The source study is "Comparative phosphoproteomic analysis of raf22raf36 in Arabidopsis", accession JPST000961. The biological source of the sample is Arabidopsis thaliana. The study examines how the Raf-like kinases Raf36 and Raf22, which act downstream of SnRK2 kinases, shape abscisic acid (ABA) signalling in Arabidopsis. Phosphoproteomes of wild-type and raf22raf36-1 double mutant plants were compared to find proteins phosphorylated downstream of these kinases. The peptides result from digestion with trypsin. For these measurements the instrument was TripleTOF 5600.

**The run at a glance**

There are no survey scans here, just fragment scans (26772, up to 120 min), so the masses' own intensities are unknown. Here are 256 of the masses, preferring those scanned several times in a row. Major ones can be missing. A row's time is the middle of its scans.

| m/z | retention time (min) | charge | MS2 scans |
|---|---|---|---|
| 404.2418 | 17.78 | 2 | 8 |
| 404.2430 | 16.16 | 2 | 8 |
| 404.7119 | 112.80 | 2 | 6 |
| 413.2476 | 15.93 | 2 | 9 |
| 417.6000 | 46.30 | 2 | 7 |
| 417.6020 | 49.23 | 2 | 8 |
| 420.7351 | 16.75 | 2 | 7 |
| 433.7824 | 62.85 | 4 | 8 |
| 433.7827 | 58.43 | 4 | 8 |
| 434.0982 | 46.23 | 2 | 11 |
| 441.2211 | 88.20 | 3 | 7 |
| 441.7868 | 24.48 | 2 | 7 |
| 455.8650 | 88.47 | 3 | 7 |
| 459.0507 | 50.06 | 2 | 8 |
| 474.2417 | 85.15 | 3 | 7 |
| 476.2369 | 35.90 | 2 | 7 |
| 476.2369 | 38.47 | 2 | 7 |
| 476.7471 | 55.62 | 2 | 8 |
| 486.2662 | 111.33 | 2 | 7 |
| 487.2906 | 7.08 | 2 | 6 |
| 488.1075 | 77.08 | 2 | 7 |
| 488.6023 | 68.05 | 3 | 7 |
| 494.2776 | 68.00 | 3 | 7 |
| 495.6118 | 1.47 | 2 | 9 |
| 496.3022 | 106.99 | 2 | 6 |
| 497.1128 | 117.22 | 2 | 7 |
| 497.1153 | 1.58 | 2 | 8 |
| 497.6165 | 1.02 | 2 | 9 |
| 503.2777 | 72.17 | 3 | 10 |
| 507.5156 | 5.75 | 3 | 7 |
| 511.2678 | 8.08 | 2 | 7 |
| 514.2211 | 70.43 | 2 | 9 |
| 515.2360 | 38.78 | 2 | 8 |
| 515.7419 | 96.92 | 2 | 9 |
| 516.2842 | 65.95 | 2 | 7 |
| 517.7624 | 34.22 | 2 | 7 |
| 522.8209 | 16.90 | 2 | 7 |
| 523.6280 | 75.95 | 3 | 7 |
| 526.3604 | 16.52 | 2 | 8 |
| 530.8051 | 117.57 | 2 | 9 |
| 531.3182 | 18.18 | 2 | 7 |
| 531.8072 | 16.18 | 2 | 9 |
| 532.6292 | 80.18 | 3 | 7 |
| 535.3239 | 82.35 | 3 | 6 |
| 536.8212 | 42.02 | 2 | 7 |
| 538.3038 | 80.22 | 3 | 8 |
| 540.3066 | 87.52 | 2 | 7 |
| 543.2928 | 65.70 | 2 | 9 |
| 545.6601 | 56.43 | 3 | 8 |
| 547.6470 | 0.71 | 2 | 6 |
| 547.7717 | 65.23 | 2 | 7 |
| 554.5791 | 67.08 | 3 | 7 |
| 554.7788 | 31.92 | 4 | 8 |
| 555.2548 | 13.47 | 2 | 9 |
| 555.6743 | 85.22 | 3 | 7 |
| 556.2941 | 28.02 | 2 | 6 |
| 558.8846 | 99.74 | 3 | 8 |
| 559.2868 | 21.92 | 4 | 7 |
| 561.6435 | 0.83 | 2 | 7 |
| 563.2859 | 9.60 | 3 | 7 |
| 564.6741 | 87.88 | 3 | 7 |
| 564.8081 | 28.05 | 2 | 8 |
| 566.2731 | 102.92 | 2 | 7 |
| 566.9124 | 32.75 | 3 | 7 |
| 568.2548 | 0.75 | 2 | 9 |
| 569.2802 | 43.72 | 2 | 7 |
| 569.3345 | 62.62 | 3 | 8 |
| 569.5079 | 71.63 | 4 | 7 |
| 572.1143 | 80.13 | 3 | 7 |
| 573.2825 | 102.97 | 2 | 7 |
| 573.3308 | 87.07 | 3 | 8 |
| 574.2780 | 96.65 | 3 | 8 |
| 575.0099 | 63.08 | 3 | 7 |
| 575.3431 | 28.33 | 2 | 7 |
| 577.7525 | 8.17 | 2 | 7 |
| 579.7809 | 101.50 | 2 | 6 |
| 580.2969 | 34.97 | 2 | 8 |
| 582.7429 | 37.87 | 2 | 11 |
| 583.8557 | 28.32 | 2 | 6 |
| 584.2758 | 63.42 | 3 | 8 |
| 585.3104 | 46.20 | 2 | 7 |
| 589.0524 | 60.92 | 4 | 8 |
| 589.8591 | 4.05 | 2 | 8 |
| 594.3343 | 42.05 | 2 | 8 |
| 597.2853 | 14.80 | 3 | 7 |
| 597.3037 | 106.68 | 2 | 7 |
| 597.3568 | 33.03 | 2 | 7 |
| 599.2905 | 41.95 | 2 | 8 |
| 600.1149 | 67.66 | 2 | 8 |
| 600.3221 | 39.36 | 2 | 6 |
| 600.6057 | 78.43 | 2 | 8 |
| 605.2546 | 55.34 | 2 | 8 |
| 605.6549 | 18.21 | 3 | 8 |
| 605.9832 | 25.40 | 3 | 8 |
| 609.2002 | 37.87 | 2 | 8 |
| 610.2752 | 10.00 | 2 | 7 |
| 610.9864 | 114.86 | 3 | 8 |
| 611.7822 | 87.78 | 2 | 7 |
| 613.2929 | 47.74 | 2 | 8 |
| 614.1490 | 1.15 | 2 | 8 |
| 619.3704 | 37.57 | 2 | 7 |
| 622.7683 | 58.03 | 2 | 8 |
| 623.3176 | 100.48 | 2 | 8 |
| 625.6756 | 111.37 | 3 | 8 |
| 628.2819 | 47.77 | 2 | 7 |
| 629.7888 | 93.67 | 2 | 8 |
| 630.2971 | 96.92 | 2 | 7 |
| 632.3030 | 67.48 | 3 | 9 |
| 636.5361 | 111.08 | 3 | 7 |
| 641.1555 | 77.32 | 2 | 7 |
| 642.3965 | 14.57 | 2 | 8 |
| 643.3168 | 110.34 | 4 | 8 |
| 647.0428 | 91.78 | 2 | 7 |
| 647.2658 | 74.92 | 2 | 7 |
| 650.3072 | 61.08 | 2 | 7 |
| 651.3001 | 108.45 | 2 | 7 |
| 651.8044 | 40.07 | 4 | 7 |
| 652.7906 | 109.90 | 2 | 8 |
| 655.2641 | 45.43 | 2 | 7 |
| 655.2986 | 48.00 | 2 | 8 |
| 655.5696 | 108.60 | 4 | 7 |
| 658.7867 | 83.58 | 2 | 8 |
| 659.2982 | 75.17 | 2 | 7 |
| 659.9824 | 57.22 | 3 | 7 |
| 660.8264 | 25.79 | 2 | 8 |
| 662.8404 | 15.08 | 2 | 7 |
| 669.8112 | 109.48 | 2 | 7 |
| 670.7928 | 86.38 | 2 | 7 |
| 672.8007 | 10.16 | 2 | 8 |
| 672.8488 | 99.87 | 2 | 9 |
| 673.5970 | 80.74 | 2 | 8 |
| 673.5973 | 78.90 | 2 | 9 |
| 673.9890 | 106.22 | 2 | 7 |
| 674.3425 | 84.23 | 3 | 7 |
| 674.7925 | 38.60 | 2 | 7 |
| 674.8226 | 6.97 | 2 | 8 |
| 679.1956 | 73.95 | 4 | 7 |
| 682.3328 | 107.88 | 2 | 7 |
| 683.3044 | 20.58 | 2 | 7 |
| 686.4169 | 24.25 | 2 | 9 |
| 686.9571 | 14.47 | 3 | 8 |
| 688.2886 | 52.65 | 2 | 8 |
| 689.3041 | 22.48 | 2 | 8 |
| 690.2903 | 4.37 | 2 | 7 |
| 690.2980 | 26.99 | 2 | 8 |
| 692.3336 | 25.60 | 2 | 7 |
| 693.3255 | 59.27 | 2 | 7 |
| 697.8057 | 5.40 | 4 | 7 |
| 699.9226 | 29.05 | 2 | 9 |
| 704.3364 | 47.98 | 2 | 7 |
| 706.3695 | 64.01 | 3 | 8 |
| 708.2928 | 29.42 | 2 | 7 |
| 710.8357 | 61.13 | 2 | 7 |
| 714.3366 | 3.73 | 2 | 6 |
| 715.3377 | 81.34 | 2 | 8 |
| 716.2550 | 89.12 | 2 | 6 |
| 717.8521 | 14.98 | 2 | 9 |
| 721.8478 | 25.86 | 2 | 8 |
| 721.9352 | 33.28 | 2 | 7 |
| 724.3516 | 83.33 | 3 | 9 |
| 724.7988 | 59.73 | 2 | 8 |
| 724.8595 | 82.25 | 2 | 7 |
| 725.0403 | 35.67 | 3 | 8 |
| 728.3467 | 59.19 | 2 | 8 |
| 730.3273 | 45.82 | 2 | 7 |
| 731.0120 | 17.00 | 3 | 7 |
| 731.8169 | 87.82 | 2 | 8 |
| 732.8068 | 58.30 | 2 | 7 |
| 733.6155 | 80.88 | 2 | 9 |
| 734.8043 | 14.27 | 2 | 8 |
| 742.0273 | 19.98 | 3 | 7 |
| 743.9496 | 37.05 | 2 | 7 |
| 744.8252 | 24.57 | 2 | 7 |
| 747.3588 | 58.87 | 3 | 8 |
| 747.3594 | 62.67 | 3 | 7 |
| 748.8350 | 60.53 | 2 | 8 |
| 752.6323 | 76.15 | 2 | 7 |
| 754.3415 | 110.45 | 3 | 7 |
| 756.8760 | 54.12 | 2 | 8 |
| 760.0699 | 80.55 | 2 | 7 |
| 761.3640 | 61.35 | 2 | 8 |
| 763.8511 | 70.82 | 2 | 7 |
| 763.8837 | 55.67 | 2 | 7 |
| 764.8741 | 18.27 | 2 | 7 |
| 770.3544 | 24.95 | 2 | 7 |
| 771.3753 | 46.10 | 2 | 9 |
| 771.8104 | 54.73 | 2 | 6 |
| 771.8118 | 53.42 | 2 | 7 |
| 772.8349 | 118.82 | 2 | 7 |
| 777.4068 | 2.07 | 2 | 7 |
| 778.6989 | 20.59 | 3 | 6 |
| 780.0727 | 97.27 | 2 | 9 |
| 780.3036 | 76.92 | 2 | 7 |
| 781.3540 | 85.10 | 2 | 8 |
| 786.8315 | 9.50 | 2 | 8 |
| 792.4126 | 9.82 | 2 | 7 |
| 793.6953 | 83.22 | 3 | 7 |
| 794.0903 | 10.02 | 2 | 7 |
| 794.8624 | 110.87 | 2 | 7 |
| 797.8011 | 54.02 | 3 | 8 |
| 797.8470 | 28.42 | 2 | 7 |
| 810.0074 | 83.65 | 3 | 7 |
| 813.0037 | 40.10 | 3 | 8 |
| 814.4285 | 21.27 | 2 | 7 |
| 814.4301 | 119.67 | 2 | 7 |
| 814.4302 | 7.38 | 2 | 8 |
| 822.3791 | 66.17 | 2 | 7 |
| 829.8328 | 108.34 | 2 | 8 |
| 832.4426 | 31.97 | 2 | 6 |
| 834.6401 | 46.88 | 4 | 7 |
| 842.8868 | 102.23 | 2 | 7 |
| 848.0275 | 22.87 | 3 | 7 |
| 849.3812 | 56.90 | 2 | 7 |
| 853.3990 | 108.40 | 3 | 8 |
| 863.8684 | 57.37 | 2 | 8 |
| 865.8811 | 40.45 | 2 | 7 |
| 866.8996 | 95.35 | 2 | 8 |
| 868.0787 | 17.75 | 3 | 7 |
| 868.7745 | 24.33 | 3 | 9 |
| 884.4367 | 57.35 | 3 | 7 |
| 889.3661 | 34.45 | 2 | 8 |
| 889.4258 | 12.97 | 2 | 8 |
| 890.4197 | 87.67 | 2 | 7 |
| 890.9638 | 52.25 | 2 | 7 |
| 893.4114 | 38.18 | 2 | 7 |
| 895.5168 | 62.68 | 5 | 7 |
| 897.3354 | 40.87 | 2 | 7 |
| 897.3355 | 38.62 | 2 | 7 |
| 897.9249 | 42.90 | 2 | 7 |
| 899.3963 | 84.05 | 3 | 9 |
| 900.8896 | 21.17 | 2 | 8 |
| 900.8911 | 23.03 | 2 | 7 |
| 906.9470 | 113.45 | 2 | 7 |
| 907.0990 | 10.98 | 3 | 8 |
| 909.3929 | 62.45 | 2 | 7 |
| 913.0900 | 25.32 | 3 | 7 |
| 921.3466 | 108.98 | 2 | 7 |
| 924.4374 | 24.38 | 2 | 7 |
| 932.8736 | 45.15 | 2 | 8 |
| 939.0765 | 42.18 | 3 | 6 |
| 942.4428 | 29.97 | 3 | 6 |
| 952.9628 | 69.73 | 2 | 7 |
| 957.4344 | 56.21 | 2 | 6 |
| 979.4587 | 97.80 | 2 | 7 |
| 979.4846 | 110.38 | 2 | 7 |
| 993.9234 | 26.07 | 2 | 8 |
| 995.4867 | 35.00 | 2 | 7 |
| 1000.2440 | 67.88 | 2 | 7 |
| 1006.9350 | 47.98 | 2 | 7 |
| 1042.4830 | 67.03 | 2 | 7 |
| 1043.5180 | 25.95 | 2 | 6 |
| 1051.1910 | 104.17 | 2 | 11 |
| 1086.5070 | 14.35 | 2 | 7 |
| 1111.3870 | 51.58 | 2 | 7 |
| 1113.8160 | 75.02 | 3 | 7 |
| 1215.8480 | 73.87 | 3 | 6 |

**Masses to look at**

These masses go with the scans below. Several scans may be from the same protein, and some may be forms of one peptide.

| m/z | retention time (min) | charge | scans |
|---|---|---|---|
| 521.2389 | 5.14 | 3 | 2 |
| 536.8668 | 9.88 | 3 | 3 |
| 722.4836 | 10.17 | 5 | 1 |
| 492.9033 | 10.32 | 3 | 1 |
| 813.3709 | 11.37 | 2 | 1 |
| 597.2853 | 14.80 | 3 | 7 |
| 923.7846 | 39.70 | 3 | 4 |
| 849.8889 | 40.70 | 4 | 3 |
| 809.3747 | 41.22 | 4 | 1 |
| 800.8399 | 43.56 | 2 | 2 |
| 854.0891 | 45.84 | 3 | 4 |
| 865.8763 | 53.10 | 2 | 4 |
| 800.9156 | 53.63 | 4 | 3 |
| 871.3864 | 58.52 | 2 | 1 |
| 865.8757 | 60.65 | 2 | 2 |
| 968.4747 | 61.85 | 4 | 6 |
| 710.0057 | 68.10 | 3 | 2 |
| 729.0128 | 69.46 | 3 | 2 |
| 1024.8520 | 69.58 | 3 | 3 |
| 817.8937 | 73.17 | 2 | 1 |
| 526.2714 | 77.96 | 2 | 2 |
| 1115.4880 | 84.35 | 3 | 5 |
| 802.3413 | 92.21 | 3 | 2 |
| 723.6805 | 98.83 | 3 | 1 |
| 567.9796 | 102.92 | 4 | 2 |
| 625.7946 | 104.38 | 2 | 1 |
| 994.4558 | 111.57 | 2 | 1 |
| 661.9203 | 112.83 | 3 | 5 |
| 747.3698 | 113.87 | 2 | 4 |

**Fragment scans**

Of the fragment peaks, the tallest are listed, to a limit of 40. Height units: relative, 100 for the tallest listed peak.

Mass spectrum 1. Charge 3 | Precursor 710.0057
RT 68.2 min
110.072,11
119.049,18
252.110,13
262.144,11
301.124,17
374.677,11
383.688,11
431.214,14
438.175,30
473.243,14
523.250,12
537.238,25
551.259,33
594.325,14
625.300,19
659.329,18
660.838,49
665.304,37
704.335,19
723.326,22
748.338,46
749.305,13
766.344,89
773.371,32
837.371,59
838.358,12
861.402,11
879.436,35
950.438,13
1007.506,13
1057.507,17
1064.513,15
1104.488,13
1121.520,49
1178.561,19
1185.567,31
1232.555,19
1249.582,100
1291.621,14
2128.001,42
Peak annotations: 110.072 immonium H | 252.110 b2+ | 374.677 b7-H2O++ | 431.214 b8-H2O++ | 438.175 b4+ | 551.259 b5+ | 625.300 y10++ | 659.329 y5-CH4SO+ | 665.304 b6+ | 704.335 p-NH3+++ | 723.326 y5+ | 748.338 b7-H2O+ | 766.344 b7+ | 773.371 y6-CH4SO+ | 837.371 y6+ | 861.402 b15-NH3++ | 879.436 b8+ | 1007.506 b9+ | 1064.513 b10+ | 1104.488 y9-NH3+ | 1121.520 y9+ | 1178.561 b11+ | 1232.555 y10-NH3+ | 1249.582 y10+ | 2128.001 p+
Proposed sequence: HNGEINTIQGNLNWM[Oxidation]QSR, probability 98%
Source protein: Ferredoxin-dependent glutamate synthase 1, chloroplastic/mitochondrial (GLU1, Q9ZNZ7)

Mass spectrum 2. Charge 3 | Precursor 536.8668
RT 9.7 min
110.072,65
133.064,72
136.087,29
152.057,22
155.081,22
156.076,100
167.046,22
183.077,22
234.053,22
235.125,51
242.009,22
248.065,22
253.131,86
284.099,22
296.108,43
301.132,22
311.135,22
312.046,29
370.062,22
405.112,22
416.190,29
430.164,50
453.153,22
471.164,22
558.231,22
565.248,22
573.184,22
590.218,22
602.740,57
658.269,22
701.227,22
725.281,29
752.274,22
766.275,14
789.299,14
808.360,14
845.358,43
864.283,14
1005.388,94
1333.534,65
Peak annotations: 110.072 immonium H | 156.076 y1+ | 248.065 a2+ | 253.131 y2+ | 301.132 int. HY | 405.112 b3+ | 416.190 y3+ | 558.231 y8-H2O++ | 602.740 y9++ | 658.269 y10-H2O++ | 845.358 y6+ | 1005.388 y7+ | 1333.534 y10+
Proposed sequence: DC[Carbamidomethyl]EAQC[Carbamidomethyl]YEHYPH, probability 99%
Source protein: Defensin-like protein 205 (At3g05730, Q9M9M3)

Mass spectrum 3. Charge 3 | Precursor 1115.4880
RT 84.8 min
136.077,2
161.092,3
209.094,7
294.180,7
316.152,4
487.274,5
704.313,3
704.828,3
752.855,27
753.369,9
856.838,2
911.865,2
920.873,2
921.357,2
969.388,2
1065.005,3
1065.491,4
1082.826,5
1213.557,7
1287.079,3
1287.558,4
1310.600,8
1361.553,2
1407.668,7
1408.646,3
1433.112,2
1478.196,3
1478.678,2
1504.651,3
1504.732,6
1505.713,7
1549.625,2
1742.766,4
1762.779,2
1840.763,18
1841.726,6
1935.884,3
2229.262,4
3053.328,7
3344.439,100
Peak annotations: 136.077 immonium Y | 752.855 y13++ | 911.865 b15-H2O++ | 920.873 b15++ | 969.388 b16++ | 1065.005 y18++ | 1082.826 p-H3PO4+++ | 1213.557 y10+ | 1287.079 y22++ | 1310.600 y11+ | 1407.668 y12+ | 1433.112 y24++ | 1478.196 y26-H3PO4++ | 1504.732 y13+ | 1742.766 b15-H3PO4+ | 1762.779 y15+ | 1840.763 b15+ | 3053.328 y26+ | 3344.439 p+
Proposed sequence: YQSTYEGYGS[Phospho]PIREEPPPPYSYSEPQSR, probability 80%; or YQSTYEGY[Phospho]GSPIREEPPPPYSYSEPQSR, probability 5%
Positional isomers that this scan does not fully resolve.
Source protein: SH3 domain-containing protein (TASH3, F4IL68)

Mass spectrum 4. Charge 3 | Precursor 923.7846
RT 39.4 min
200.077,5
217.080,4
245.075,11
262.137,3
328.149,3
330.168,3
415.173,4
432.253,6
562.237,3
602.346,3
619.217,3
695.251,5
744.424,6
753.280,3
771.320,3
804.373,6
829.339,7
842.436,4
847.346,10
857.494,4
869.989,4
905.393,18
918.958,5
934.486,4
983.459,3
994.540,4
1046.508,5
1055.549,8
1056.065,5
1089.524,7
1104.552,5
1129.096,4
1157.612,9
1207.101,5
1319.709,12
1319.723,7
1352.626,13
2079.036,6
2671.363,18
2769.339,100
Peak annotations: 217.080 a2+ | 245.075 b2+ | 262.137 y2+ | 330.168 a3+ | 415.173 b4+ | 602.346 y6+ | 744.424 y8+ | 804.373 b7+ | 857.494 y9+ | 918.958 y17++ | 934.486 y18-H3PO4++ | 1055.549 y20-H3PO4++ | 1089.524 b9+ | 1104.552 y20++ | 1129.096 y21-H3PO4++ | 1157.612 y22-H3PO4++ | 1319.709 y13+ | 1352.626 b12-H3PO4+ | 2079.036 y19+
Proposed sequence: DELGFEIERPPS[Phospho]PPMHLAAGLGIDK, probability 99%
Source protein: Tetratricopeptide repeat (TPR)-like superfamily protein (AN1_LOCUS497, A0A654E862)

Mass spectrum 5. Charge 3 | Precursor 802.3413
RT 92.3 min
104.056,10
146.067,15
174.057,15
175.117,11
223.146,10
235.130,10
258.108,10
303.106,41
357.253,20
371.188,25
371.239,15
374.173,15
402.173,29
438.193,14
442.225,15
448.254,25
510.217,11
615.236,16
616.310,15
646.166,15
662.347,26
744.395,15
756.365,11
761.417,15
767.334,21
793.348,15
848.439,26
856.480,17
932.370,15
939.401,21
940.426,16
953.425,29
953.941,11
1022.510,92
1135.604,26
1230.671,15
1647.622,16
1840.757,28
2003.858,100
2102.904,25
Peak annotations: 104.056 immonium M | 146.067 a1+ | 174.057 b1+ | 303.106 b2+ | 357.253 y3+ | 374.173 a3+ | 402.173 b3+ | 953.425 y16-H3PO4++ | 1840.757 y15+ | 2003.858 y16+ | 2102.904 y17+
Proposed sequence: [Acetyl]-MEVYNDDTEMRS[Phospho]PETQPIK, probability 55%; or [Acetyl]-MEVYNDDTEMRSPET[Phospho]QPIK, probability 20%; or [Acetyl]-MEVY[Phospho]NDDTEMRSPETQPIK, probability 10%
Positional isomers that this scan does not fully resolve.
Source protein: Zinc finger BED domain-containing protein DAYSLEEPER (HAT, Q9M2N5)

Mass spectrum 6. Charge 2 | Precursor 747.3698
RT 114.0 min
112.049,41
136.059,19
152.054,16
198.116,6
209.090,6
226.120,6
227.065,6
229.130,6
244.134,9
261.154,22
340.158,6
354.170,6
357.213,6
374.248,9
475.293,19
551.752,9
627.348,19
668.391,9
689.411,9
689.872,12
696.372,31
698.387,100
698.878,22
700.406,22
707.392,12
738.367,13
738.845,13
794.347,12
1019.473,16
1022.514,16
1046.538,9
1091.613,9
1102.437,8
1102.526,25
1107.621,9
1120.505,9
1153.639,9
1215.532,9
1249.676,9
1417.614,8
Peak annotations: 226.120 int. PQ | 244.134 y2-NH3+ | 261.154 y2+ | 357.213 y3-NH3+ | 475.293 y4+ | 551.752 b9-H2O++ | 627.348 b5+ | 696.372 b6-H3PO4+ | 698.387 p-H3PO4++ | 700.406 y6+ | 738.367 p-H2O++ | 738.845 p-NH3++ | 794.347 b6+ | 1019.473 b8+ | 1022.514 b9-H3PO4+ | 1120.505 b9+ | 1249.676 b11-H3PO4+
Proposed sequence: VEEIRS[Phospho]PQTINK, probability 98%
Source protein: Chorismate synthase (CBE1, Q56YR0)

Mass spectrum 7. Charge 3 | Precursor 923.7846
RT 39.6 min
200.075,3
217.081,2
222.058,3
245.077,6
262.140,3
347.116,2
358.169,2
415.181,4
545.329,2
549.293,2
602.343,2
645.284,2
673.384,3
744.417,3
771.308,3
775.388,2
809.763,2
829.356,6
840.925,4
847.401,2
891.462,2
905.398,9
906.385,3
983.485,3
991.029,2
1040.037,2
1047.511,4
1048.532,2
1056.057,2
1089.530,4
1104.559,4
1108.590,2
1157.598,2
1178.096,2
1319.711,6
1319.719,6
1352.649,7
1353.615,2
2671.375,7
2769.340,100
Same precursor as scan 4 and at about the same time. Shared peaks include that scan's b2+, b4+, b9+, y2+, y6+, y8+, y13+ and y20++.
Peak annotations: 217.081 a2+ | 245.077 b2+ | 262.140 y2+ | 415.181 b4+ | 545.329 y5+ | 602.343 y6+ | 673.384 y7+ | 744.417 y8+ | 840.925 y16++ | 983.485 y18++ | 991.029 y19-H3PO4++ | 1040.037 y19++ | 1089.530 b9+ | 1104.559 y20++ | 1108.590 y11-NH3+ | 1157.598 y22-H3PO4++ | 1178.096 y21++ | 1319.711 y13+ | 1352.649 b12-H3PO4+ | 2769.340 p+
Proposed sequence: DELGFEIERPPS[Phospho]PPMHLAAGLGIDK, probability 99%
Source protein: Tetratricopeptide repeat (TPR)-like superfamily protein (AN1_LOCUS497, A0A654E862)

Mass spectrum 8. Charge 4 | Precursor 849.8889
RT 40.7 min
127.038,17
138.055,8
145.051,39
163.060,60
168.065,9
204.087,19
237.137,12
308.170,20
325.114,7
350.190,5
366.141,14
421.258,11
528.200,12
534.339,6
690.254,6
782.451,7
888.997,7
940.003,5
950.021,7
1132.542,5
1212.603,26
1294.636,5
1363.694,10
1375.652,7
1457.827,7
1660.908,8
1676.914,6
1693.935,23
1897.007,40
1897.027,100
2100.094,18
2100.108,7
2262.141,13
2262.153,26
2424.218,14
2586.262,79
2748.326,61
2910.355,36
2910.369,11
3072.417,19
Peak annotations: 138.055 HexNAc fragment oxonium | 168.065 HexNAc-2H2O oxonium | 204.087 HexNAc oxonium | 237.137 b2+ | 308.170 b3+ | 366.141 HexHexNAc oxonium | 421.258 b4+ | 528.200 Hex2HexNAc oxonium | 534.339 b5+ | 782.451 y7+ | 1212.603 Y4++ | 1457.827 y13+ | 1693.935 Y0+ | 1897.027 Y1+ | 2100.094 Y2+ | 2262.153 Y3+ | 2424.218 Y4+ | 2586.262 Y5+
Proposed sequence: VHAILTYN[Glycan:HexNAc2Hex8]GTNHLIK, probability 90%
Source protein: Calreticulin-1 (CRT1, O04151)

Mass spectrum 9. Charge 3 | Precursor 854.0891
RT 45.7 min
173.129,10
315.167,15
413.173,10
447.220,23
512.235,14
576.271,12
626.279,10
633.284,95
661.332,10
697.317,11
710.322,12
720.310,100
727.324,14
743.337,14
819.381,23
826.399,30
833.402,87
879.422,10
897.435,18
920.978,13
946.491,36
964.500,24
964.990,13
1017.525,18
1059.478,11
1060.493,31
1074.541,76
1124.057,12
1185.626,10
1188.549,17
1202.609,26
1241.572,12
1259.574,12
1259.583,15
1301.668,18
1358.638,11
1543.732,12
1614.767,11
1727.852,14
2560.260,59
Peak annotations: 173.129 a2+ | 315.167 b3+ | 447.220 y4+ | 512.235 int. PDEAV | 576.271 y5+ | 633.284 y6+ | 720.310 y7+ | 727.324 b7+ | 826.399 b8+ | 833.402 y8+ | 879.422 b9-H2O+ | 897.435 b9+ | 946.491 y9+ | 1017.525 y10+ | 1060.493 b10+ | 1074.541 y11+ | 1188.549 b12+ | 1202.609 y12+ | 1241.572 b13-H2O+ | 1259.583 b13+ | 1301.668 y13+ | 1358.638 b14+ | 1543.732 b16+ | 1614.767 b17+ | 1727.852 b18+ | 2560.260 p+
Proposed sequence: SINPDEAVAYGAAVQGAILSGEGNEK, probability 99%
Source protein: Heat shock 70 kDa protein 1 (HSP70-1, P22953)

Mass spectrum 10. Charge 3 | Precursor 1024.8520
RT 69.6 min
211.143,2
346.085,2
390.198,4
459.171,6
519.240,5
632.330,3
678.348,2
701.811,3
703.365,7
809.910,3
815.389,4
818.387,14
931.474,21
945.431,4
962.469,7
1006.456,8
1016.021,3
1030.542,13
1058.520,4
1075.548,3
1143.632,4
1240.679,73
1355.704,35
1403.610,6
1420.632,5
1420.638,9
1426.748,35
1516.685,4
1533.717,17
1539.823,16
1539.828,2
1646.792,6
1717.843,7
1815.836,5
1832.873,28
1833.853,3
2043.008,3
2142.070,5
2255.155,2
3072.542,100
Peak annotations: 211.143 int. PL | 346.085 int. DDD | 390.198 y3+ | 459.171 int. LDDD | 519.240 y4+ | 632.330 y5+ | 701.811 b13-H2O++ | 703.365 y6+ | 815.389 b15-NH3++ | 818.387 y7+ | 931.474 y8+ | 962.469 b9+ | 1030.542 y9+ | 1058.520 b10-NH3+ | 1075.548 b10+ | 1143.632 y10+ | 1240.679 y11+ | 1355.704 y12+ | 1403.610 b13-NH3+ | 1420.632 b13+ | 1426.748 y13+ | 1516.685 b14-NH3+ | 1533.717 b14+ | 1539.828 y14+ | 1646.792 b15+ | 1717.843 b16+ | 1815.836 b17-NH3+ | 1832.873 b17+ | 2043.008 b19+ | 2142.070 b20+ | 2255.155 b21+ | 3072.542 p+
Proposed sequence: QEVHTNGPVLDDDILADPLVIDAIENEK, probability 50%; or QEVHTNGPVLDDDIIADPLVIDAIENEK, probability 50%
These differ only by I and L, which have the same mass.
Source protein: Ferredoxin-dependent glutamate synthase 1, chloroplastic/mitochondrial (GLU1, Q9ZNZ7)

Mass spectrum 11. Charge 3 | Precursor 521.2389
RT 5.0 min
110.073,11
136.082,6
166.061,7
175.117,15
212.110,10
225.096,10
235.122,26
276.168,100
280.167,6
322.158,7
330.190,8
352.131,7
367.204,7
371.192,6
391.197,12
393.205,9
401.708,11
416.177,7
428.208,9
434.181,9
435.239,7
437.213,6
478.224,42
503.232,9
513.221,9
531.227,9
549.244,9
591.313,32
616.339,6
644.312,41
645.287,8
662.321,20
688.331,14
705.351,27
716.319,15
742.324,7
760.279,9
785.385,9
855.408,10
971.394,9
Peak annotations: 110.073 immonium H | 175.117 y1+ | 276.168 y2+ | 330.190 b3-H2O+ | 391.197 y3+ | 401.708 y7++ | 435.239 b4+ | 437.213 b9-H3PO4++ | 478.224 y4+ | 591.313 y5+ | 662.321 b7-H3PO4+ | 688.331 y6-NH3+ | 705.351 y6+ | 785.385 y7-NH3+ | 971.394 b9+
Proposed sequence: IPHSSS[Phospho]APNLSDTR, probability 50%; or IPHSS[Phospho]SAPNLSDTR, probability 40%; or IPHS[Phospho]SSAPNLSDTR, probability 5%
Positional isomers that this scan does not fully resolve.
Source protein: RING-type E3 ubiquitin transferase (AT9943_LOCUS14288, A0A7G2EW26)

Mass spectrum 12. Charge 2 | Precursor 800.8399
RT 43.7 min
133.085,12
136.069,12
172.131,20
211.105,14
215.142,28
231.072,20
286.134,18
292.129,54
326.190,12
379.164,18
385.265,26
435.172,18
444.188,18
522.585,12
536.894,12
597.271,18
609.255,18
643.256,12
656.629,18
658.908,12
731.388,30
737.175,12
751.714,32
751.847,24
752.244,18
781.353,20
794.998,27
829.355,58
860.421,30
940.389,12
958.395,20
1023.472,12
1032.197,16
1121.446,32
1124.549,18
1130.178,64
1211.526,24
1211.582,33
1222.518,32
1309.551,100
Peak annotations: 292.129 b2+ | 379.164 b3+ | 731.388 y7-H3PO4+ | 751.847 p-H3PO4++ | 829.355 y7+ | 860.421 y8-H3PO4+ | 940.389 y8-H2O+ | 958.395 y8+ | 1023.472 y9-H3PO4+ | 1121.446 y9+ | 1124.549 y10-H3PO4+ | 1211.582 y11-H3PO4+ | 1222.518 y10+ | 1309.551 y11+
Proposed sequence: YQSTYEGYGS[Phospho]PIR, probability 90%
Source protein: SH3 domain-containing protein (TASH3, F4IL68)

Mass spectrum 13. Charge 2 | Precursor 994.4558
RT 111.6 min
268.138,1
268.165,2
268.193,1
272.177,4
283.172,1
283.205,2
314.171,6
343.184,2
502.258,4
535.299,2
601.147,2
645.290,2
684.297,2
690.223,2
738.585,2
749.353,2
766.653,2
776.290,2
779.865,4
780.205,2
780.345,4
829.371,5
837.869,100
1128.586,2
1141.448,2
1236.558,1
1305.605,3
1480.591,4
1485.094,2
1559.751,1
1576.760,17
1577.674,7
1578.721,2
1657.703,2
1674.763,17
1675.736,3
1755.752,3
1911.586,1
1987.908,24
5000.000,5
Peak annotations: 272.177 y2+ | 314.171 b3+ | 780.345 y14-H2O++ | 829.371 y15-NH3++ | 837.869 y15++ | 1141.448 y10+ | 1576.760 y15-H3PO4+ | 1577.674 y14+ | 1657.703 y15-NH3+ | 1674.763 y15+ | 1987.908 p+
Proposed sequence: [Acetyl]-ASIPPPELDNDSLASS[Phospho]PR, probability 40%; or [Acetyl]-ASIPPPELDNDSLAS[Phospho]SPR, probability 10%; or [Acetyl]-ASIPPPELDNDS[Phospho]LASSPR, probability 10%
Positional isomers that this scan does not fully resolve.
Source protein: AT4g05150/C17L7_70 (At4g05150, Q940N7), if the peptide is right

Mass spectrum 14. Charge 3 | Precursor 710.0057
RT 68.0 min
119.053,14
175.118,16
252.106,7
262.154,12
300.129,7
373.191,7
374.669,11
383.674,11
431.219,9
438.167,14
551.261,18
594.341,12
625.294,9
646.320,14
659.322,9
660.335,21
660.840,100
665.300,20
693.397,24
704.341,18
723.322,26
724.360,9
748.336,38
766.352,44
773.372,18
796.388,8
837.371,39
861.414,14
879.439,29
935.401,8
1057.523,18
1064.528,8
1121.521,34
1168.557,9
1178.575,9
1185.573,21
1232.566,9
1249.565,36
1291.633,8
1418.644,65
Same precursor as scan 1 and at about the same time. The peaks in common include that scan's b8+, b10+, b11+, y5+, y6+, y9+, y10+ and y10++.
Peak annotations: 175.118 y1+ | 252.106 b2+ | 262.154 y2+ | 300.129 int. QGN | 374.669 b7-H2O++ | 383.674 b7++ | 431.219 b8-H2O++ | 438.167 b4+ | 551.261 b5+ | 625.294 y10++ | 646.320 b12++ | 665.300 b6+ | 704.341 p-NH3+++ | 723.322 y5+ | 748.336 b7-H2O+ | 766.352 b7+ | 773.372 y6-CH4SO+ | 796.388 b14++ | 837.371 y6+ | 861.414 b8-H2O+ | 879.439 b8+ | 1057.523 y9-CH4SO+ | 1064.528 b10+ | 1121.521 y9+ | 1178.575 b11+ | 1232.566 y10-NH3+ | 1249.565 y10+ | 1291.633 b12+
Proposed sequence: HNGEINTIQGNLNWM[Oxidation]QSR, probability 90%; or HNGEINTIQGNLNW[Oxidation]MQSR, probability 5%
Positional isomers that this scan does not fully resolve.
Source protein: Ferredoxin-dependent glutamate synthase 1, chloroplastic/mitochondrial (GLU1, Q9ZNZ7)

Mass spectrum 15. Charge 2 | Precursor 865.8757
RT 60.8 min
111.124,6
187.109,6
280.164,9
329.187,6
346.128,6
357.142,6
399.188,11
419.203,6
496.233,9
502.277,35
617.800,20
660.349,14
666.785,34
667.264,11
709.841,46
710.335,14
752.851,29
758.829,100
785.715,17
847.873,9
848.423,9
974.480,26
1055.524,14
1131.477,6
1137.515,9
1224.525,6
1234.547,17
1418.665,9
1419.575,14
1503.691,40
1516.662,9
Peak annotations: 187.109 a2+ | 399.188 b4+ | 496.233 b5+ | 502.277 y4+ | 617.800 y12-H3PO4++ | 660.349 y6+ | 666.785 y12++ | 709.841 y14-H3PO4++ | 758.829 y14++ | 848.423 y8+ | 974.480 y10-H3PO4+ | 1131.477 b12-H3PO4+ | 1137.515 y11-H3PO4+ | 1418.665 y14-H3PO4+ | 1419.575 y13+ | 1516.662 y14+
Proposed sequence: DVPSPYGS[Phospho]TSSAPVMR, probability 85%; or DVPSPYGSTS[Phospho]SAPVMR, probability 10%
Positional isomers that this scan does not fully resolve.
Source protein: AT4g05150/C17L7_70 (At4g05150, Q940N7)

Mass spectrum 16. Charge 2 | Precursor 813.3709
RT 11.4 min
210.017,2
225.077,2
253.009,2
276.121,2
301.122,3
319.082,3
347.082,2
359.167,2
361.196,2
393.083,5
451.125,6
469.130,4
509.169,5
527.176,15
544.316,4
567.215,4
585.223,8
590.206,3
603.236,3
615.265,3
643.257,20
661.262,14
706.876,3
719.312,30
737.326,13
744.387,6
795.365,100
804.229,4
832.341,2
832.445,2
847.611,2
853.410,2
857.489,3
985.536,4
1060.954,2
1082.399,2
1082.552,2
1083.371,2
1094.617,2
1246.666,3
Peak annotations: 544.316 y4+ | 706.876 y12-H3PO4++ | 744.387 y6+ | 857.489 y7+ | 985.536 y8+ | 1082.399 b9+ | 1082.552 y9-NH3+ | 1246.666 y10+
Proposed sequence: DPS[Phospho]FNQLAEQLQR, probability 90%
Source protein: Ankyrin repeat domain-containing protein 2B (AKR2B, Q29Q26)

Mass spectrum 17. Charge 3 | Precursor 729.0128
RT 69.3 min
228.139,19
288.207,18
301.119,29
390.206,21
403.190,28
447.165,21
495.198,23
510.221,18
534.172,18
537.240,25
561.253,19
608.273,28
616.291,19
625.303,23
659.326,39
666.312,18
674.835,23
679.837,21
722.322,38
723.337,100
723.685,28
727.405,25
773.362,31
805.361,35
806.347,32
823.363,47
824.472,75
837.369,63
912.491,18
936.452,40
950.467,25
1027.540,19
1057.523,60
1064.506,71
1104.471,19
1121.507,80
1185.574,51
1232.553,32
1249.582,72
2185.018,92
Against scan 1, this peptide measures about 57.02 Da heavier. Recurring here: scan 1's y5+, y6+, y9+, y10+ and y10++. Moved by the same mass: scan 1's b4+ to 495.198 (b5+ here), b5+ to 608.273 (b6+ here), b6+ to 722.322 (b7+ here), b7+ to 823.363 (b8+ here), b8+ to 936.452 (b9+ here).
Peak annotations: 390.206 y3+ | 403.190 b8-H2O++ | 495.198 b5+ | 537.240 y4+ | 561.253 y9++ | 608.273 b6+ | 616.291 y10-H2O++ | 625.303 y10++ | 659.326 y5-CH4SO+ | 666.312 b13-NH3++ | 674.835 b13++ | 722.322 b7+ | 723.337 y5+ | 805.361 b8-H2O+ | 806.347 b8-NH3+ | 823.363 b8+ | 837.369 y6+ | 936.452 b9+ | 950.467 y7+ | 1057.523 y9-CH4SO+ | 1064.506 b10+ | 1104.471 y9-NH3+ | 1121.507 y9+ | 1185.574 y10-CH4SO+ | 1232.553 y10-NH3+ | 1249.582 y10+ | 2185.018 p+
Proposed sequence: GHNGEINTIQGNLNWM[Oxidation]QSR, probability 98%
Source protein: Ferredoxin-dependent glutamate synthase 1, chloroplastic/mitochondrial (GLU1, Q9ZNZ7)

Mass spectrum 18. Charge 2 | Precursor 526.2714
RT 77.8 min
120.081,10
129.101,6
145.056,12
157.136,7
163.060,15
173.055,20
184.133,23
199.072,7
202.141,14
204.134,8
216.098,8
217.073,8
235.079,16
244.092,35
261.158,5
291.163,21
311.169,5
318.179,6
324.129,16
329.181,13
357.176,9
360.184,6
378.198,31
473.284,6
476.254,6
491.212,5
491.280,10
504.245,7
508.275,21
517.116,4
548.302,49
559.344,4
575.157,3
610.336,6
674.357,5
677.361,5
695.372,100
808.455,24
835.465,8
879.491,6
Peak annotations: 120.081 immonium F | 129.101 y1-H2O+ | 173.055 b2+ | 204.134 y2+ | 216.098 a3+ | 244.092 b3+ | 261.158 int. IF | 291.163 y3+ | 318.179 int. IFG | 329.181 a4+ | 357.176 b4+ | 360.184 y4-H2O+ | 378.198 y4+ | 491.280 y5+ | 504.245 b5+ | 548.302 y6+ | 677.361 y7-H2O+ | 695.372 y7+ | 808.455 y8+ | 879.491 y9+
Proposed sequence: N[Deamidated]GAIFGISSGK, probability 98%
Source protein: Glyoxylate/succinic semialdehyde reductase 2, chloroplastic (GLYR2, F4I907)

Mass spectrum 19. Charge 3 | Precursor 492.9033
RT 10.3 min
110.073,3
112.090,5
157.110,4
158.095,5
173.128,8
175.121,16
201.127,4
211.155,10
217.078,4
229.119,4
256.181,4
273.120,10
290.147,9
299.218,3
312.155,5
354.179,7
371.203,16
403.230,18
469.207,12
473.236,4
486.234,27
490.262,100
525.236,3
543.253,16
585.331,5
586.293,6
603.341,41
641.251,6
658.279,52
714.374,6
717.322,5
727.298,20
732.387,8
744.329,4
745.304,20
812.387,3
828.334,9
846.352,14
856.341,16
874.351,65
Peak annotations: 157.110 y1-H2O+ | 158.095 y1-NH3+ | 175.121 y1+ | 229.119 int. LD | 256.181 b2+ | 273.120 y2-NH3+ | 290.147 y2+ | 354.179 b3-NH3+ | 371.203 b3+ | 403.230 y3+ | 469.207 b4-NH3+ | 473.236 y4-NH3+ | 486.234 b4+ | 490.262 y4+ | 525.236 b5-H2O+ | 543.253 b5+ | 585.331 y5-H2O+ | 603.341 y5+ | 641.251 b6-NH3+ | 658.279 b6+ | 714.374 y6-H2O+ | 727.298 b7-H2O+ | 732.387 y6+ | 745.304 b7+ | 856.341 b8-H2O+ | 874.351 b8+
Proposed sequence: RVDDGDSEISLDR, probability 99%
Source protein: Early nodulin-like protein 2 (ENODL2, Q9T076)

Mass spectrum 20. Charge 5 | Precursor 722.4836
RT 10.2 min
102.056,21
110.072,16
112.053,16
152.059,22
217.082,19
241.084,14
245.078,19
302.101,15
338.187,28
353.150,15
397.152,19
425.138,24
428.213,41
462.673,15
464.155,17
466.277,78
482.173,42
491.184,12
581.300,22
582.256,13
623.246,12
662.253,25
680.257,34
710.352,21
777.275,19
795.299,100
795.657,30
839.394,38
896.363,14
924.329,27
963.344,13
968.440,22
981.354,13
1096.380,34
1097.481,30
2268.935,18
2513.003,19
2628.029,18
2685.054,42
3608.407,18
Peak annotations: 102.056 immonium E | 110.072 immonium H | 217.082 int. TD | 245.078 int. DE | 302.101 int. DEG | 425.138 b4+ | 462.673 b9++ | 464.155 b5-H2O+ | 466.277 y3+ | 482.173 b10-H2O++ | 491.184 b10++ | 581.300 y4+ | 662.253 b7-H2O+ | 680.257 b7+ | 710.352 y5+ | 777.275 b8-H2O+ | 795.299 b8+ | 839.394 y6+ | 924.329 b9+ | 963.344 b10-H2O+ | 968.440 y7+ | 981.354 b10+ | 1096.380 b11+ | 1097.481 y8+ | 2268.935 y18+ | 2513.003 y20+ | 2628.029 y21+ | 2685.054 y22+
Proposed sequence: GDDHGPTDEGDEDFQSHQDNGEEEEEEDYRK, probability 90%
Source protein: Guanylate-binding family protein (GBPL3, F4KG14)

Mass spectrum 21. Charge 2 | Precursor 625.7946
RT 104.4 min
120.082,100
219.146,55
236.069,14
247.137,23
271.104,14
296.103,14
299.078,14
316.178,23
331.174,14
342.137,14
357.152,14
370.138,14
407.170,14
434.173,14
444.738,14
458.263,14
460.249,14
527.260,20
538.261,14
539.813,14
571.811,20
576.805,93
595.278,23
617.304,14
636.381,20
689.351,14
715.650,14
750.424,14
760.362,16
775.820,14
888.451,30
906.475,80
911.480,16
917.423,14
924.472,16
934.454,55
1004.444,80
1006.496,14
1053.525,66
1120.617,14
Peak annotations: 120.082 immonium F | 219.146 a2+ | 576.805 p-H3PO4++ | 636.381 y6+ | 750.424 y7+ | 906.475 y9-H3PO4+ | 917.423 y8+ | 1004.444 y9+ | 1006.496 b10-H3PO4+ | 1053.525 y10-H3PO4+
Proposed sequence: VFSS[Phospho]NATLGFK, probability 70%; or VFS[Phospho]SNATLGFK, probability 25%; or VFSSNAT[Phospho]LGFK, probability 5%
Positional isomers that this scan does not fully resolve.
Source protein: Type I inositol polyphosphate 5-phosphatase 2 (IP5P2, Q9FUR2)

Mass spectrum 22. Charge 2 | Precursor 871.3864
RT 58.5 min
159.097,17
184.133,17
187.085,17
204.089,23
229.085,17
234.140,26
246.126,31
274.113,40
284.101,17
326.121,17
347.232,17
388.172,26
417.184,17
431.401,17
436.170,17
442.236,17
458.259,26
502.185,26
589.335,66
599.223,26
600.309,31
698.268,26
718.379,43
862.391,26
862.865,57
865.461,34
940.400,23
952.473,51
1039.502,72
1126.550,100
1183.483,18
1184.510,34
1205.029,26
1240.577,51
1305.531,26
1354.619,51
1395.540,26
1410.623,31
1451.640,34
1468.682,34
Peak annotations: 246.126 a2+ | 274.113 b2+ | 347.232 y3+ | 458.259 y4-NH3+ | 589.335 y5+ | 599.223 b5-NH3+ | 718.379 y6+ | 862.391 p-H2O++ | 862.865 p-NH3++ | 952.473 y8+ | 1039.502 y9+ | 1126.550 y10+ | 1240.577 y11+ | 1354.619 y12+ | 1395.540 b12+ | 1451.640 y13-NH3+ | 1468.682 y13+
Proposed sequence: SWNNNSSSFENQLSK, probability 99%
Source protein: Protochlorophyllide reductase C, chloroplastic (PORC, O48741)

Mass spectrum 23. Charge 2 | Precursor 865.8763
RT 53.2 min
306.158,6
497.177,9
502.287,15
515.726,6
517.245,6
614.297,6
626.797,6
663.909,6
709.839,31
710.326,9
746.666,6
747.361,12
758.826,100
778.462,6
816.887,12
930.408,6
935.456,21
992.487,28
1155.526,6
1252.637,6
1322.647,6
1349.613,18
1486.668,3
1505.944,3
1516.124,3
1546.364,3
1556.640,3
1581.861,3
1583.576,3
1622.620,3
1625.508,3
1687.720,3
Peak annotations: 306.158 y2+ | 502.287 y4+ | 626.797 y12++ | 709.839 y14-H3PO4++ | 758.826 y14++ | 816.887 p-H3PO4++ | 935.456 y9+ | 992.487 y10+ | 1155.526 y11+ | 1556.640 b15+
Proposed sequence: DVPS[Phospho]PYGSTSSAPVMR, probability 99%
Source protein: AT4g05150/C17L7_70 (At4g05150, Q940N7)

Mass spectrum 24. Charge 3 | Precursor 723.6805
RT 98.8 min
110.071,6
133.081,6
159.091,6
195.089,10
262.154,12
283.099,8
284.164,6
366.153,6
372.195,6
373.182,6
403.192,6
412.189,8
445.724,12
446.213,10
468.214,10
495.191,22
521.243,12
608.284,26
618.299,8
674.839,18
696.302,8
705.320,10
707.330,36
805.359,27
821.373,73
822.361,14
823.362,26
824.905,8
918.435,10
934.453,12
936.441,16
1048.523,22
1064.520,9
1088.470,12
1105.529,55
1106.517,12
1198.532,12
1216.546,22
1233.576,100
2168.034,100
Relative to scan 17, the neutral mass is about 16.00 Da lighter. Shared peaks include that scan's b5+, b6+, b8+, b9+, b10+ and b13++. Shifted by that mass: that scan's y4+ to 521.243, y5+ to 707.330, y6+ to 821.373, y7+ to 934.453, y9+ to 1105.529.
Peak annotations: 110.071 immonium H | 159.091 immonium W | 195.089 b2+ | 262.154 y2+ | 366.153 b4+ | 372.195 y3-H2O+ | 373.182 y3-NH3+ | 412.189 b8++ | 495.191 b5+ | 521.243 y4+ | 608.284 b6+ | 618.299 b12++ | 674.839 b13++ | 707.330 y5+ | 805.359 b8-H2O+ | 821.373 y6+ | 823.362 b8+ | 824.905 b15++ | 918.435 b9-H2O+ | 934.453 y7+ | 936.441 b9+ | 1064.520 b10+ | 1105.529 y9+ | 1216.546 y10-NH3+ | 1233.576 y10+
Proposed sequence: GHNGEINTIQGNLNWMQSR, probability 99%
Source protein: Ferredoxin-dependent glutamate synthase 1, chloroplastic/mitochondrial (GLU1, Q9ZNZ7)

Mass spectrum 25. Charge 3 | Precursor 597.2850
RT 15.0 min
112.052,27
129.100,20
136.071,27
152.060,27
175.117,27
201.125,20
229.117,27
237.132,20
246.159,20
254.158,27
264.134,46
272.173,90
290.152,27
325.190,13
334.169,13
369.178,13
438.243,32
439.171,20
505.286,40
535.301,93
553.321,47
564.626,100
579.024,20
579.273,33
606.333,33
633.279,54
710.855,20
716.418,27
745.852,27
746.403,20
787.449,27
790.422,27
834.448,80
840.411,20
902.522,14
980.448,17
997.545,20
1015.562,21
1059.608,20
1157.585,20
Peak annotations: 175.117 y1+ | 201.125 a2+ | 229.117 b2+ | 272.173 y2+ | 438.243 y4-H3PO4+ | 439.171 y3+ | 535.301 b5-H2O+ | 564.626 p-H3PO4+++ | 633.279 y5+ | 710.855 b13-H3PO4++ | 745.852 y12++ | 834.448 b8-H3PO4+ | 840.411 y7-H2O+ | 1059.608 b10-H3PO4+ | 1157.585 b10+
Proposed sequence: LDAPRPTT[Phospho]PKPPS[Phospho]PR, probability 80%; or LDAPRPT[Phospho]TPKPPS[Phospho]PR, probability 15%
Positional isomers that this scan does not fully resolve.
Source protein: Protein IQ-DOMAIN 14 (IQD14, Q8LPG9)

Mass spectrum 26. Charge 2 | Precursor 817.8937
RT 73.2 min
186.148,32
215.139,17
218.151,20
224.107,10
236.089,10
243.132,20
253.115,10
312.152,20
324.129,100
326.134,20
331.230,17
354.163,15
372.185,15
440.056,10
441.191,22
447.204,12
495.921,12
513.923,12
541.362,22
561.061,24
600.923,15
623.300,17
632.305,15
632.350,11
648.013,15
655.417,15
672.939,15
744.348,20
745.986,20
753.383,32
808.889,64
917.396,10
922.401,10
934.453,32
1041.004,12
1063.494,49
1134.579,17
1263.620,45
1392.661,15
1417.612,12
Peak annotations: 215.139 a2+ | 218.151 y2+ | 243.132 b2+ | 331.230 y3+ | 354.163 b3-H2O+ | 441.191 b4-H2O+ | 541.362 y5+ | 623.300 y9-H2O++ | 632.305 y9++ | 655.417 y6+ | 753.383 y11++ | 808.889 p-H2O++ | 1063.494 y7+ | 1263.620 y9+ | 1392.661 y10+ | 1417.612 b10+
Proposed sequence: ELESIC[Glutathione]NPIIAK, probability 90%
Source protein: Heat shock 70 kDa protein 1 (HSP70-1, P22953) (or a close relative)

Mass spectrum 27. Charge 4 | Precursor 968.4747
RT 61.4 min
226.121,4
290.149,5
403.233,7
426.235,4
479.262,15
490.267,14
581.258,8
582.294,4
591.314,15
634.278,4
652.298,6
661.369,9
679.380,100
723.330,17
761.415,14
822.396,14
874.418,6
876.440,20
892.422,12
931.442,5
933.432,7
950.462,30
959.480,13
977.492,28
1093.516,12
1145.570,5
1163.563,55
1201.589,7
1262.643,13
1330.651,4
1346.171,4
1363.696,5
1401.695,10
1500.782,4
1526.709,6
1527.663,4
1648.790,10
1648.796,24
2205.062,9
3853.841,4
Peak annotations: 290.149 y2+ | 403.233 y3+ | 591.314 y16+++ | 661.369 y5-H2O+ | 679.380 y5+ | 1201.589 y11+ | 1401.695 y13+ | 1500.782 y14+
Proposed sequence: MS[Phospho]VGLKVSAFLHPTLALS[Phospho]SRDVSLSSSSSSLYLDR, probability 10%; or MS[Phospho]VGLKVSAFLHPTLALSS[Phospho]RDVSLSSSSSSLYLDR, probability 10%; or MSVGLKVS[Phospho]AFLHPTLALS[Phospho]SRDVSLSSSSSSLYLDR, probability 5%; or MSVGLKVS[Phospho]AFLHPTLALSS[Phospho]RDVSLSSSSSSLYLDR, probability 5%
Positional isomers that this scan does not fully resolve.
Source protein: Glutathione S-transferase L2, chloroplastic (GSTL2, Q9M2W2), if the peptide is right

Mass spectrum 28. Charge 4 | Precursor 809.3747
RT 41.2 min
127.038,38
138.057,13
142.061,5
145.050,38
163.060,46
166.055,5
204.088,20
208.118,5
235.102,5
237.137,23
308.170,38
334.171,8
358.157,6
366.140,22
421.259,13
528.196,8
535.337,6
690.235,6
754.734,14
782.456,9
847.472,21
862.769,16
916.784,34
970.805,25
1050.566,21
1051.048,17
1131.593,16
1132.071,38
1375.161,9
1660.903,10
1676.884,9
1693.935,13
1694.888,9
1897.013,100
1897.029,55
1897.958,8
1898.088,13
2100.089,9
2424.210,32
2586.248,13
Peak annotations: 138.057 HexNAc fragment oxonium | 204.088 HexNAc oxonium | 237.137 b2+ | 308.170 b3+ | 366.140 HexHexNAc oxonium | 421.259 b4+ | 528.196 Hex2HexNAc oxonium | 754.734 Y3+++ | 782.456 y7+ | 847.472 Y0++ | 862.769 Y5+++ | 1050.566 Y2++ | 1131.593 Y3++ | 1693.935 Y0+ | 1897.013 Y1+ | 2100.089 Y2+ | 2424.210 Y4+ | 2586.248 Y5+
Proposed sequence: VHAILTYN[Glycan:HexNAc2Hex7]GTNHLIK, probability 90%
Source protein: Calreticulin-1 (CRT1, O04151)

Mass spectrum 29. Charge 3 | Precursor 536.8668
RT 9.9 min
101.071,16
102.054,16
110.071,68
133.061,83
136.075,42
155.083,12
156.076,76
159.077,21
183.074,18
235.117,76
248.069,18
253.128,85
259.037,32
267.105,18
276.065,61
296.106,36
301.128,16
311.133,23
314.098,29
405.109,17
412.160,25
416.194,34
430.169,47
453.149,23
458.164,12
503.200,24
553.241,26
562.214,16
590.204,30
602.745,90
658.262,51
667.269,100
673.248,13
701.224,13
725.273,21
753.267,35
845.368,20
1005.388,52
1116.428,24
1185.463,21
Same precursor as scan 2 and at about the same time. Shared peaks include that scan's b3+, y1+, y2+, y3+, y6+, y7+ and y9++.
Peak annotations: 101.071 immonium Q | 102.054 immonium E | 110.071 immonium H | 136.075 immonium Y | 156.076 y1+ | 235.117 y2-H2O+ | 248.069 a2+ | 253.128 y2+ | 276.065 b2+ | 301.128 int. HY | 405.109 b3+ | 412.160 int. YEH-H2O | 416.194 y3+ | 430.169 int. YEH | 503.200 y7++ | 553.241 y4+ | 590.204 int. C[Carbamidomethyl]YEH | 602.745 y9++ | 658.262 y10-H2O++ | 667.269 y10++ | 845.368 y6+ | 1005.388 y7+ | 1116.428 y8-NH3+
Proposed sequence: DC[Carbamidomethyl]EAQC[Carbamidomethyl]YEHYPH, probability 99%
Source protein: Defensin-like protein 205 (At3g05730, Q9M9M3)

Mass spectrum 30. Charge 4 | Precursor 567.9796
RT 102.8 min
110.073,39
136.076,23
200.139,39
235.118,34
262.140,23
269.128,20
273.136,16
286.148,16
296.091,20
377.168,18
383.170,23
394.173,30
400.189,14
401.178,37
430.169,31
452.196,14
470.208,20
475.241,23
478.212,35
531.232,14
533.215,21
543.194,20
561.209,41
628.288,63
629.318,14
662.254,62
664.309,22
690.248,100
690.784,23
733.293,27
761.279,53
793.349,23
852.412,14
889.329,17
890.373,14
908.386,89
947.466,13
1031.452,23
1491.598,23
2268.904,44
Peak annotations: 110.073 immonium H | 136.076 immonium Y | 235.118 int. PH | 269.128 b2-NH3+ | 286.148 b2+ | 383.170 b3-H2O+ | 394.173 y3+ | 401.178 b3+ | 430.169 int. YEH | 531.232 y4+ | 533.215 a4+ | 543.194 b4-H2O+ | 561.209 b4+ | 628.288 y5+ | 662.254 a5+ | 690.248 b5+ | 690.784 y10++ | 733.293 a6+ | 761.279 b6+ | 889.329 b7+ | 1491.598 y11-NH3+
Proposed sequence: ERDC[Carbamidomethyl]EAQC[Carbamidomethyl]YEHYPHSC[Carbamidomethyl]K, probability 99%
Source protein: Defensin-like protein 205 (At3g05730, Q9M9M3)

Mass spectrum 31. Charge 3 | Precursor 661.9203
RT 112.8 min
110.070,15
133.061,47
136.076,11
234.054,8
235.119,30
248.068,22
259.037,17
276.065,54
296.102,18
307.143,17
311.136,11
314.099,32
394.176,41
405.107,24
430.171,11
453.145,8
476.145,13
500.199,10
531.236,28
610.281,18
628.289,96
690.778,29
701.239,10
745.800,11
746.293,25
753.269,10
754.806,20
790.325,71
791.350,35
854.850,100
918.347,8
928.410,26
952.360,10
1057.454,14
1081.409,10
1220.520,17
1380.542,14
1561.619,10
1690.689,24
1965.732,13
Relative to scan 30, this peptide measures about 285.15 Da lighter. Recurring here: that scan's y3+, y4+, y5+ and y10++. Shifted by that mass: that scan's b4+ to 276.065 (b2+ here), b5+ to 405.107 (b3+ here).
Peak annotations: 110.070 immonium H | 136.076 immonium Y | 235.119 int. PH | 248.068 a2+ | 276.065 b2+ | 307.143 y2+ | 394.176 y3+ | 405.107 b3+ | 430.171 int. YEH | 453.145 int. C[Carbamidomethyl]YE | 476.145 b4+ | 531.236 y4+ | 610.281 y5-H2O+ | 628.289 y5+ | 690.778 y10++ | 745.800 y11-H2O++ | 746.293 y11-NH3++ | 754.806 y11++ | 790.325 y12++ | 791.350 y6+ | 854.850 y13++ | 928.410 y7+ | 1057.454 y8+ | 1220.520 y9+ | 1380.542 y10+ | 1690.689 y13-H2O+
Proposed sequence: DC[Carbamidomethyl]EAQC[Carbamidomethyl]YEHYPHSC[Carbamidomethyl]K, probability 99%
Source protein: Defensin-like protein 205 (At3g05730, Q9M9M3)

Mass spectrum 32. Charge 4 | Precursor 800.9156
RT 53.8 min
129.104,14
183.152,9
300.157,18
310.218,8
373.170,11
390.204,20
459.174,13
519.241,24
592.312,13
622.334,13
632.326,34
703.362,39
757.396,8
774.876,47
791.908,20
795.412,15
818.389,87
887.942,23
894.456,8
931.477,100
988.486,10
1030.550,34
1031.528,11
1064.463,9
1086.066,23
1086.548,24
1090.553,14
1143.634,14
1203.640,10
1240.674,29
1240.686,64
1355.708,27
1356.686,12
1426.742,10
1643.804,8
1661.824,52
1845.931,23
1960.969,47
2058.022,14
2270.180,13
Peak annotations: 129.104 y1-H2O+ | 300.157 int. LAD | 373.170 y3-NH3+ | 390.204 y3+ | 459.174 int. LDDD | 519.241 y4+ | 592.312 b16+++ | 622.334 b5+ | 632.326 y5+ | 703.362 y6+ | 757.396 b21+++ | 774.876 b14++ | 818.389 y7+ | 887.942 b16++ | 894.456 b8+ | 931.477 y8+ | 1030.550 y9+ | 1086.066 b20++ | 1090.553 b10+ | 1143.634 y10+ | 1203.640 b11+ | 1240.674 y11+ | 1355.708 y12+ | 1426.742 y13+ | 1643.804 b15-H2O+ | 1661.824 b15+ | 1845.931 b17+ | 1960.969 b18+ | 2058.022 b19+ | 2270.180 b21+
Proposed sequence: KQEVHTNGPVLDDDILADPLVIDAIENEK, probability 50%; or KQEVHTNGPVLDDDIIADPLVIDAIENEK, probability 50%
These differ only by I and L, which have the same mass.
Source protein: Ferredoxin-dependent glutamate synthase 1, chloroplastic/mitochondrial (GLU1, Q9ZNZ7)

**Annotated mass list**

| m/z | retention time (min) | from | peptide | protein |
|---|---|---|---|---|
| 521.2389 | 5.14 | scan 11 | IPHSSS[Phospho]APNLSDTR (site uncertain) | RING-type E3 ubiquitin transferase (A0A7G2EW26) |
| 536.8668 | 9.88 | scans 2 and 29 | DC[Carbamidomethyl]EAQC[Carbamidomethyl]YEHYPH | At3g05730 |
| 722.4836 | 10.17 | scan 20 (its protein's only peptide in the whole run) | GDDHGPTDEGDEDFQSHQDNGEEEEEEDYRK | GBPL3 (rests on one peptide) |
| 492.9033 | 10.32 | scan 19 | RVDDGDSEISLDR | ENODL2 |
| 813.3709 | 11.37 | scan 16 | DPS[Phospho]FNQLAEQLQR | AKR2B |
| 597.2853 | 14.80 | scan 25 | LDAPRPTT[Phospho]PKPPS[Phospho]PR (site uncertain) | IQD14 |
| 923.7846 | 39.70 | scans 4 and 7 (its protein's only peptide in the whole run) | DELGFEIERPPS[Phospho]PPMHLAAGLGIDK | Tetratricopeptide repeat (TPR)-like superfamily protein (A0A654E862) (rests on one peptide) |
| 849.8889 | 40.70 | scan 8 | VHAILTYN[Glycan:HexNAc2Hex8]GTNHLIK | CRT1 |
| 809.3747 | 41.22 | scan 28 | VHAILTYN[Glycan:HexNAc2Hex7]GTNHLIK | CRT1 |
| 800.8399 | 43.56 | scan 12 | YQSTYEGYGS[Phospho]PIR | TASH3 |
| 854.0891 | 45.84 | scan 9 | SINPDEAVAYGAAVQGAILSGEGNEK | HSP70-1 |
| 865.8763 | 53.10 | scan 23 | DVPS[Phospho]PYGSTSSAPVMR | AT4g05150/C17L7_70 (Q940N7) |
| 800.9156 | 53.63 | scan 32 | KQEVHTNGPVLDDDILADPLVIDAIENEK (I or L uncertain) | GLU1 |
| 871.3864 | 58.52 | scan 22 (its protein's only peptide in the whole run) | SWNNNSSSFENQLSK | PORC (rests on one peptide) |
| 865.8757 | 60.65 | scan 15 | DVPSPYGS[Phospho]TSSAPVMR (site uncertain) | AT4g05150/C17L7_70 (Q940N7) |
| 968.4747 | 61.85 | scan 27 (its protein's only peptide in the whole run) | MS[Phospho]VGLKVSAFLHPTLALS[Phospho]SRDVSLSSSSSSLYLDR (only a guess) | GSTL2, if the peptide is right (rests on one peptide) |
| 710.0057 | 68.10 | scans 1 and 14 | HNGEINTIQGNLNWM[Oxidation]QSR | GLU1 |
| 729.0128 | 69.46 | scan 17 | GHNGEINTIQGNLNWM[Oxidation]QSR | GLU1 |
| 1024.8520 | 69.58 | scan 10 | QEVHTNGPVLDDDILADPLVIDAIENEK (I or L uncertain) | GLU1 |
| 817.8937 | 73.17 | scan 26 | ELESIC[Glutathione]NPIIAK | HSP70-1 (or a close relative) |
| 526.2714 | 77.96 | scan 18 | N[Deamidated]GAIFGISSGK | GLYR2 |
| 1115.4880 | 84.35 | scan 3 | YQSTYEGYGS[Phospho]PIREEPPPPYSYSEPQSR (site uncertain) | TASH3 |
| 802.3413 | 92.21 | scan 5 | [Acetyl]-MEVYNDDTEMRS[Phospho]PETQPIK (site uncertain) | HAT |
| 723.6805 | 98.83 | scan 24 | GHNGEINTIQGNLNWMQSR | GLU1 |
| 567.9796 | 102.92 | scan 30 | ERDC[Carbamidomethyl]EAQC[Carbamidomethyl]YEHYPHSC[Carbamidomethyl]K | At3g05730 |
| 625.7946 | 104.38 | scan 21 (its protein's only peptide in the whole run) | VFSS[Phospho]NATLGFK (site uncertain) | IP5P2 (rests on one peptide) |
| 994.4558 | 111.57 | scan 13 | [Acetyl]-ASIPPPELDNDSLASS[Phospho]PR (only a guess) | AT4g05150/C17L7_70 (Q940N7), if the peptide is right |
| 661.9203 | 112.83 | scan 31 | DC[Carbamidomethyl]EAQC[Carbamidomethyl]YEHYPHSC[Carbamidomethyl]K | At3g05730 |
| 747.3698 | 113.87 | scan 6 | VEEIRS[Phospho]PQTINK | CBE1 |

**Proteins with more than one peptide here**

- Scans 1, 10, 14, 17, 24 and 32: 4 peptides of Ferredoxin-dependent glutamate synthase 1, chloroplastic/mitochondrial (GLU1, Q9ZNZ7). These scans cover residues 335-353 and 1337-1365 of its 1622 residues.
- Scans 2, 29, 30 and 31: 3 peptides of Defensin-like protein 205 (At3g05730, Q9M9M3). These scans cover residues 46-62 of its 86 residues.
- Scans 3 and 12: 2 peptides of SH3 domain-containing protein (TASH3, F4IL68). These scans cover residues 1083-1110 of its 1198 residues.
- Scans 9 and 26: 2 peptides of Heat shock 70 kDa protein 1 (HSP70-1, P22953). These scans cover residues 368-393 and 604-615 of its 651 residues. 1 of the peptides could also come from a close relative.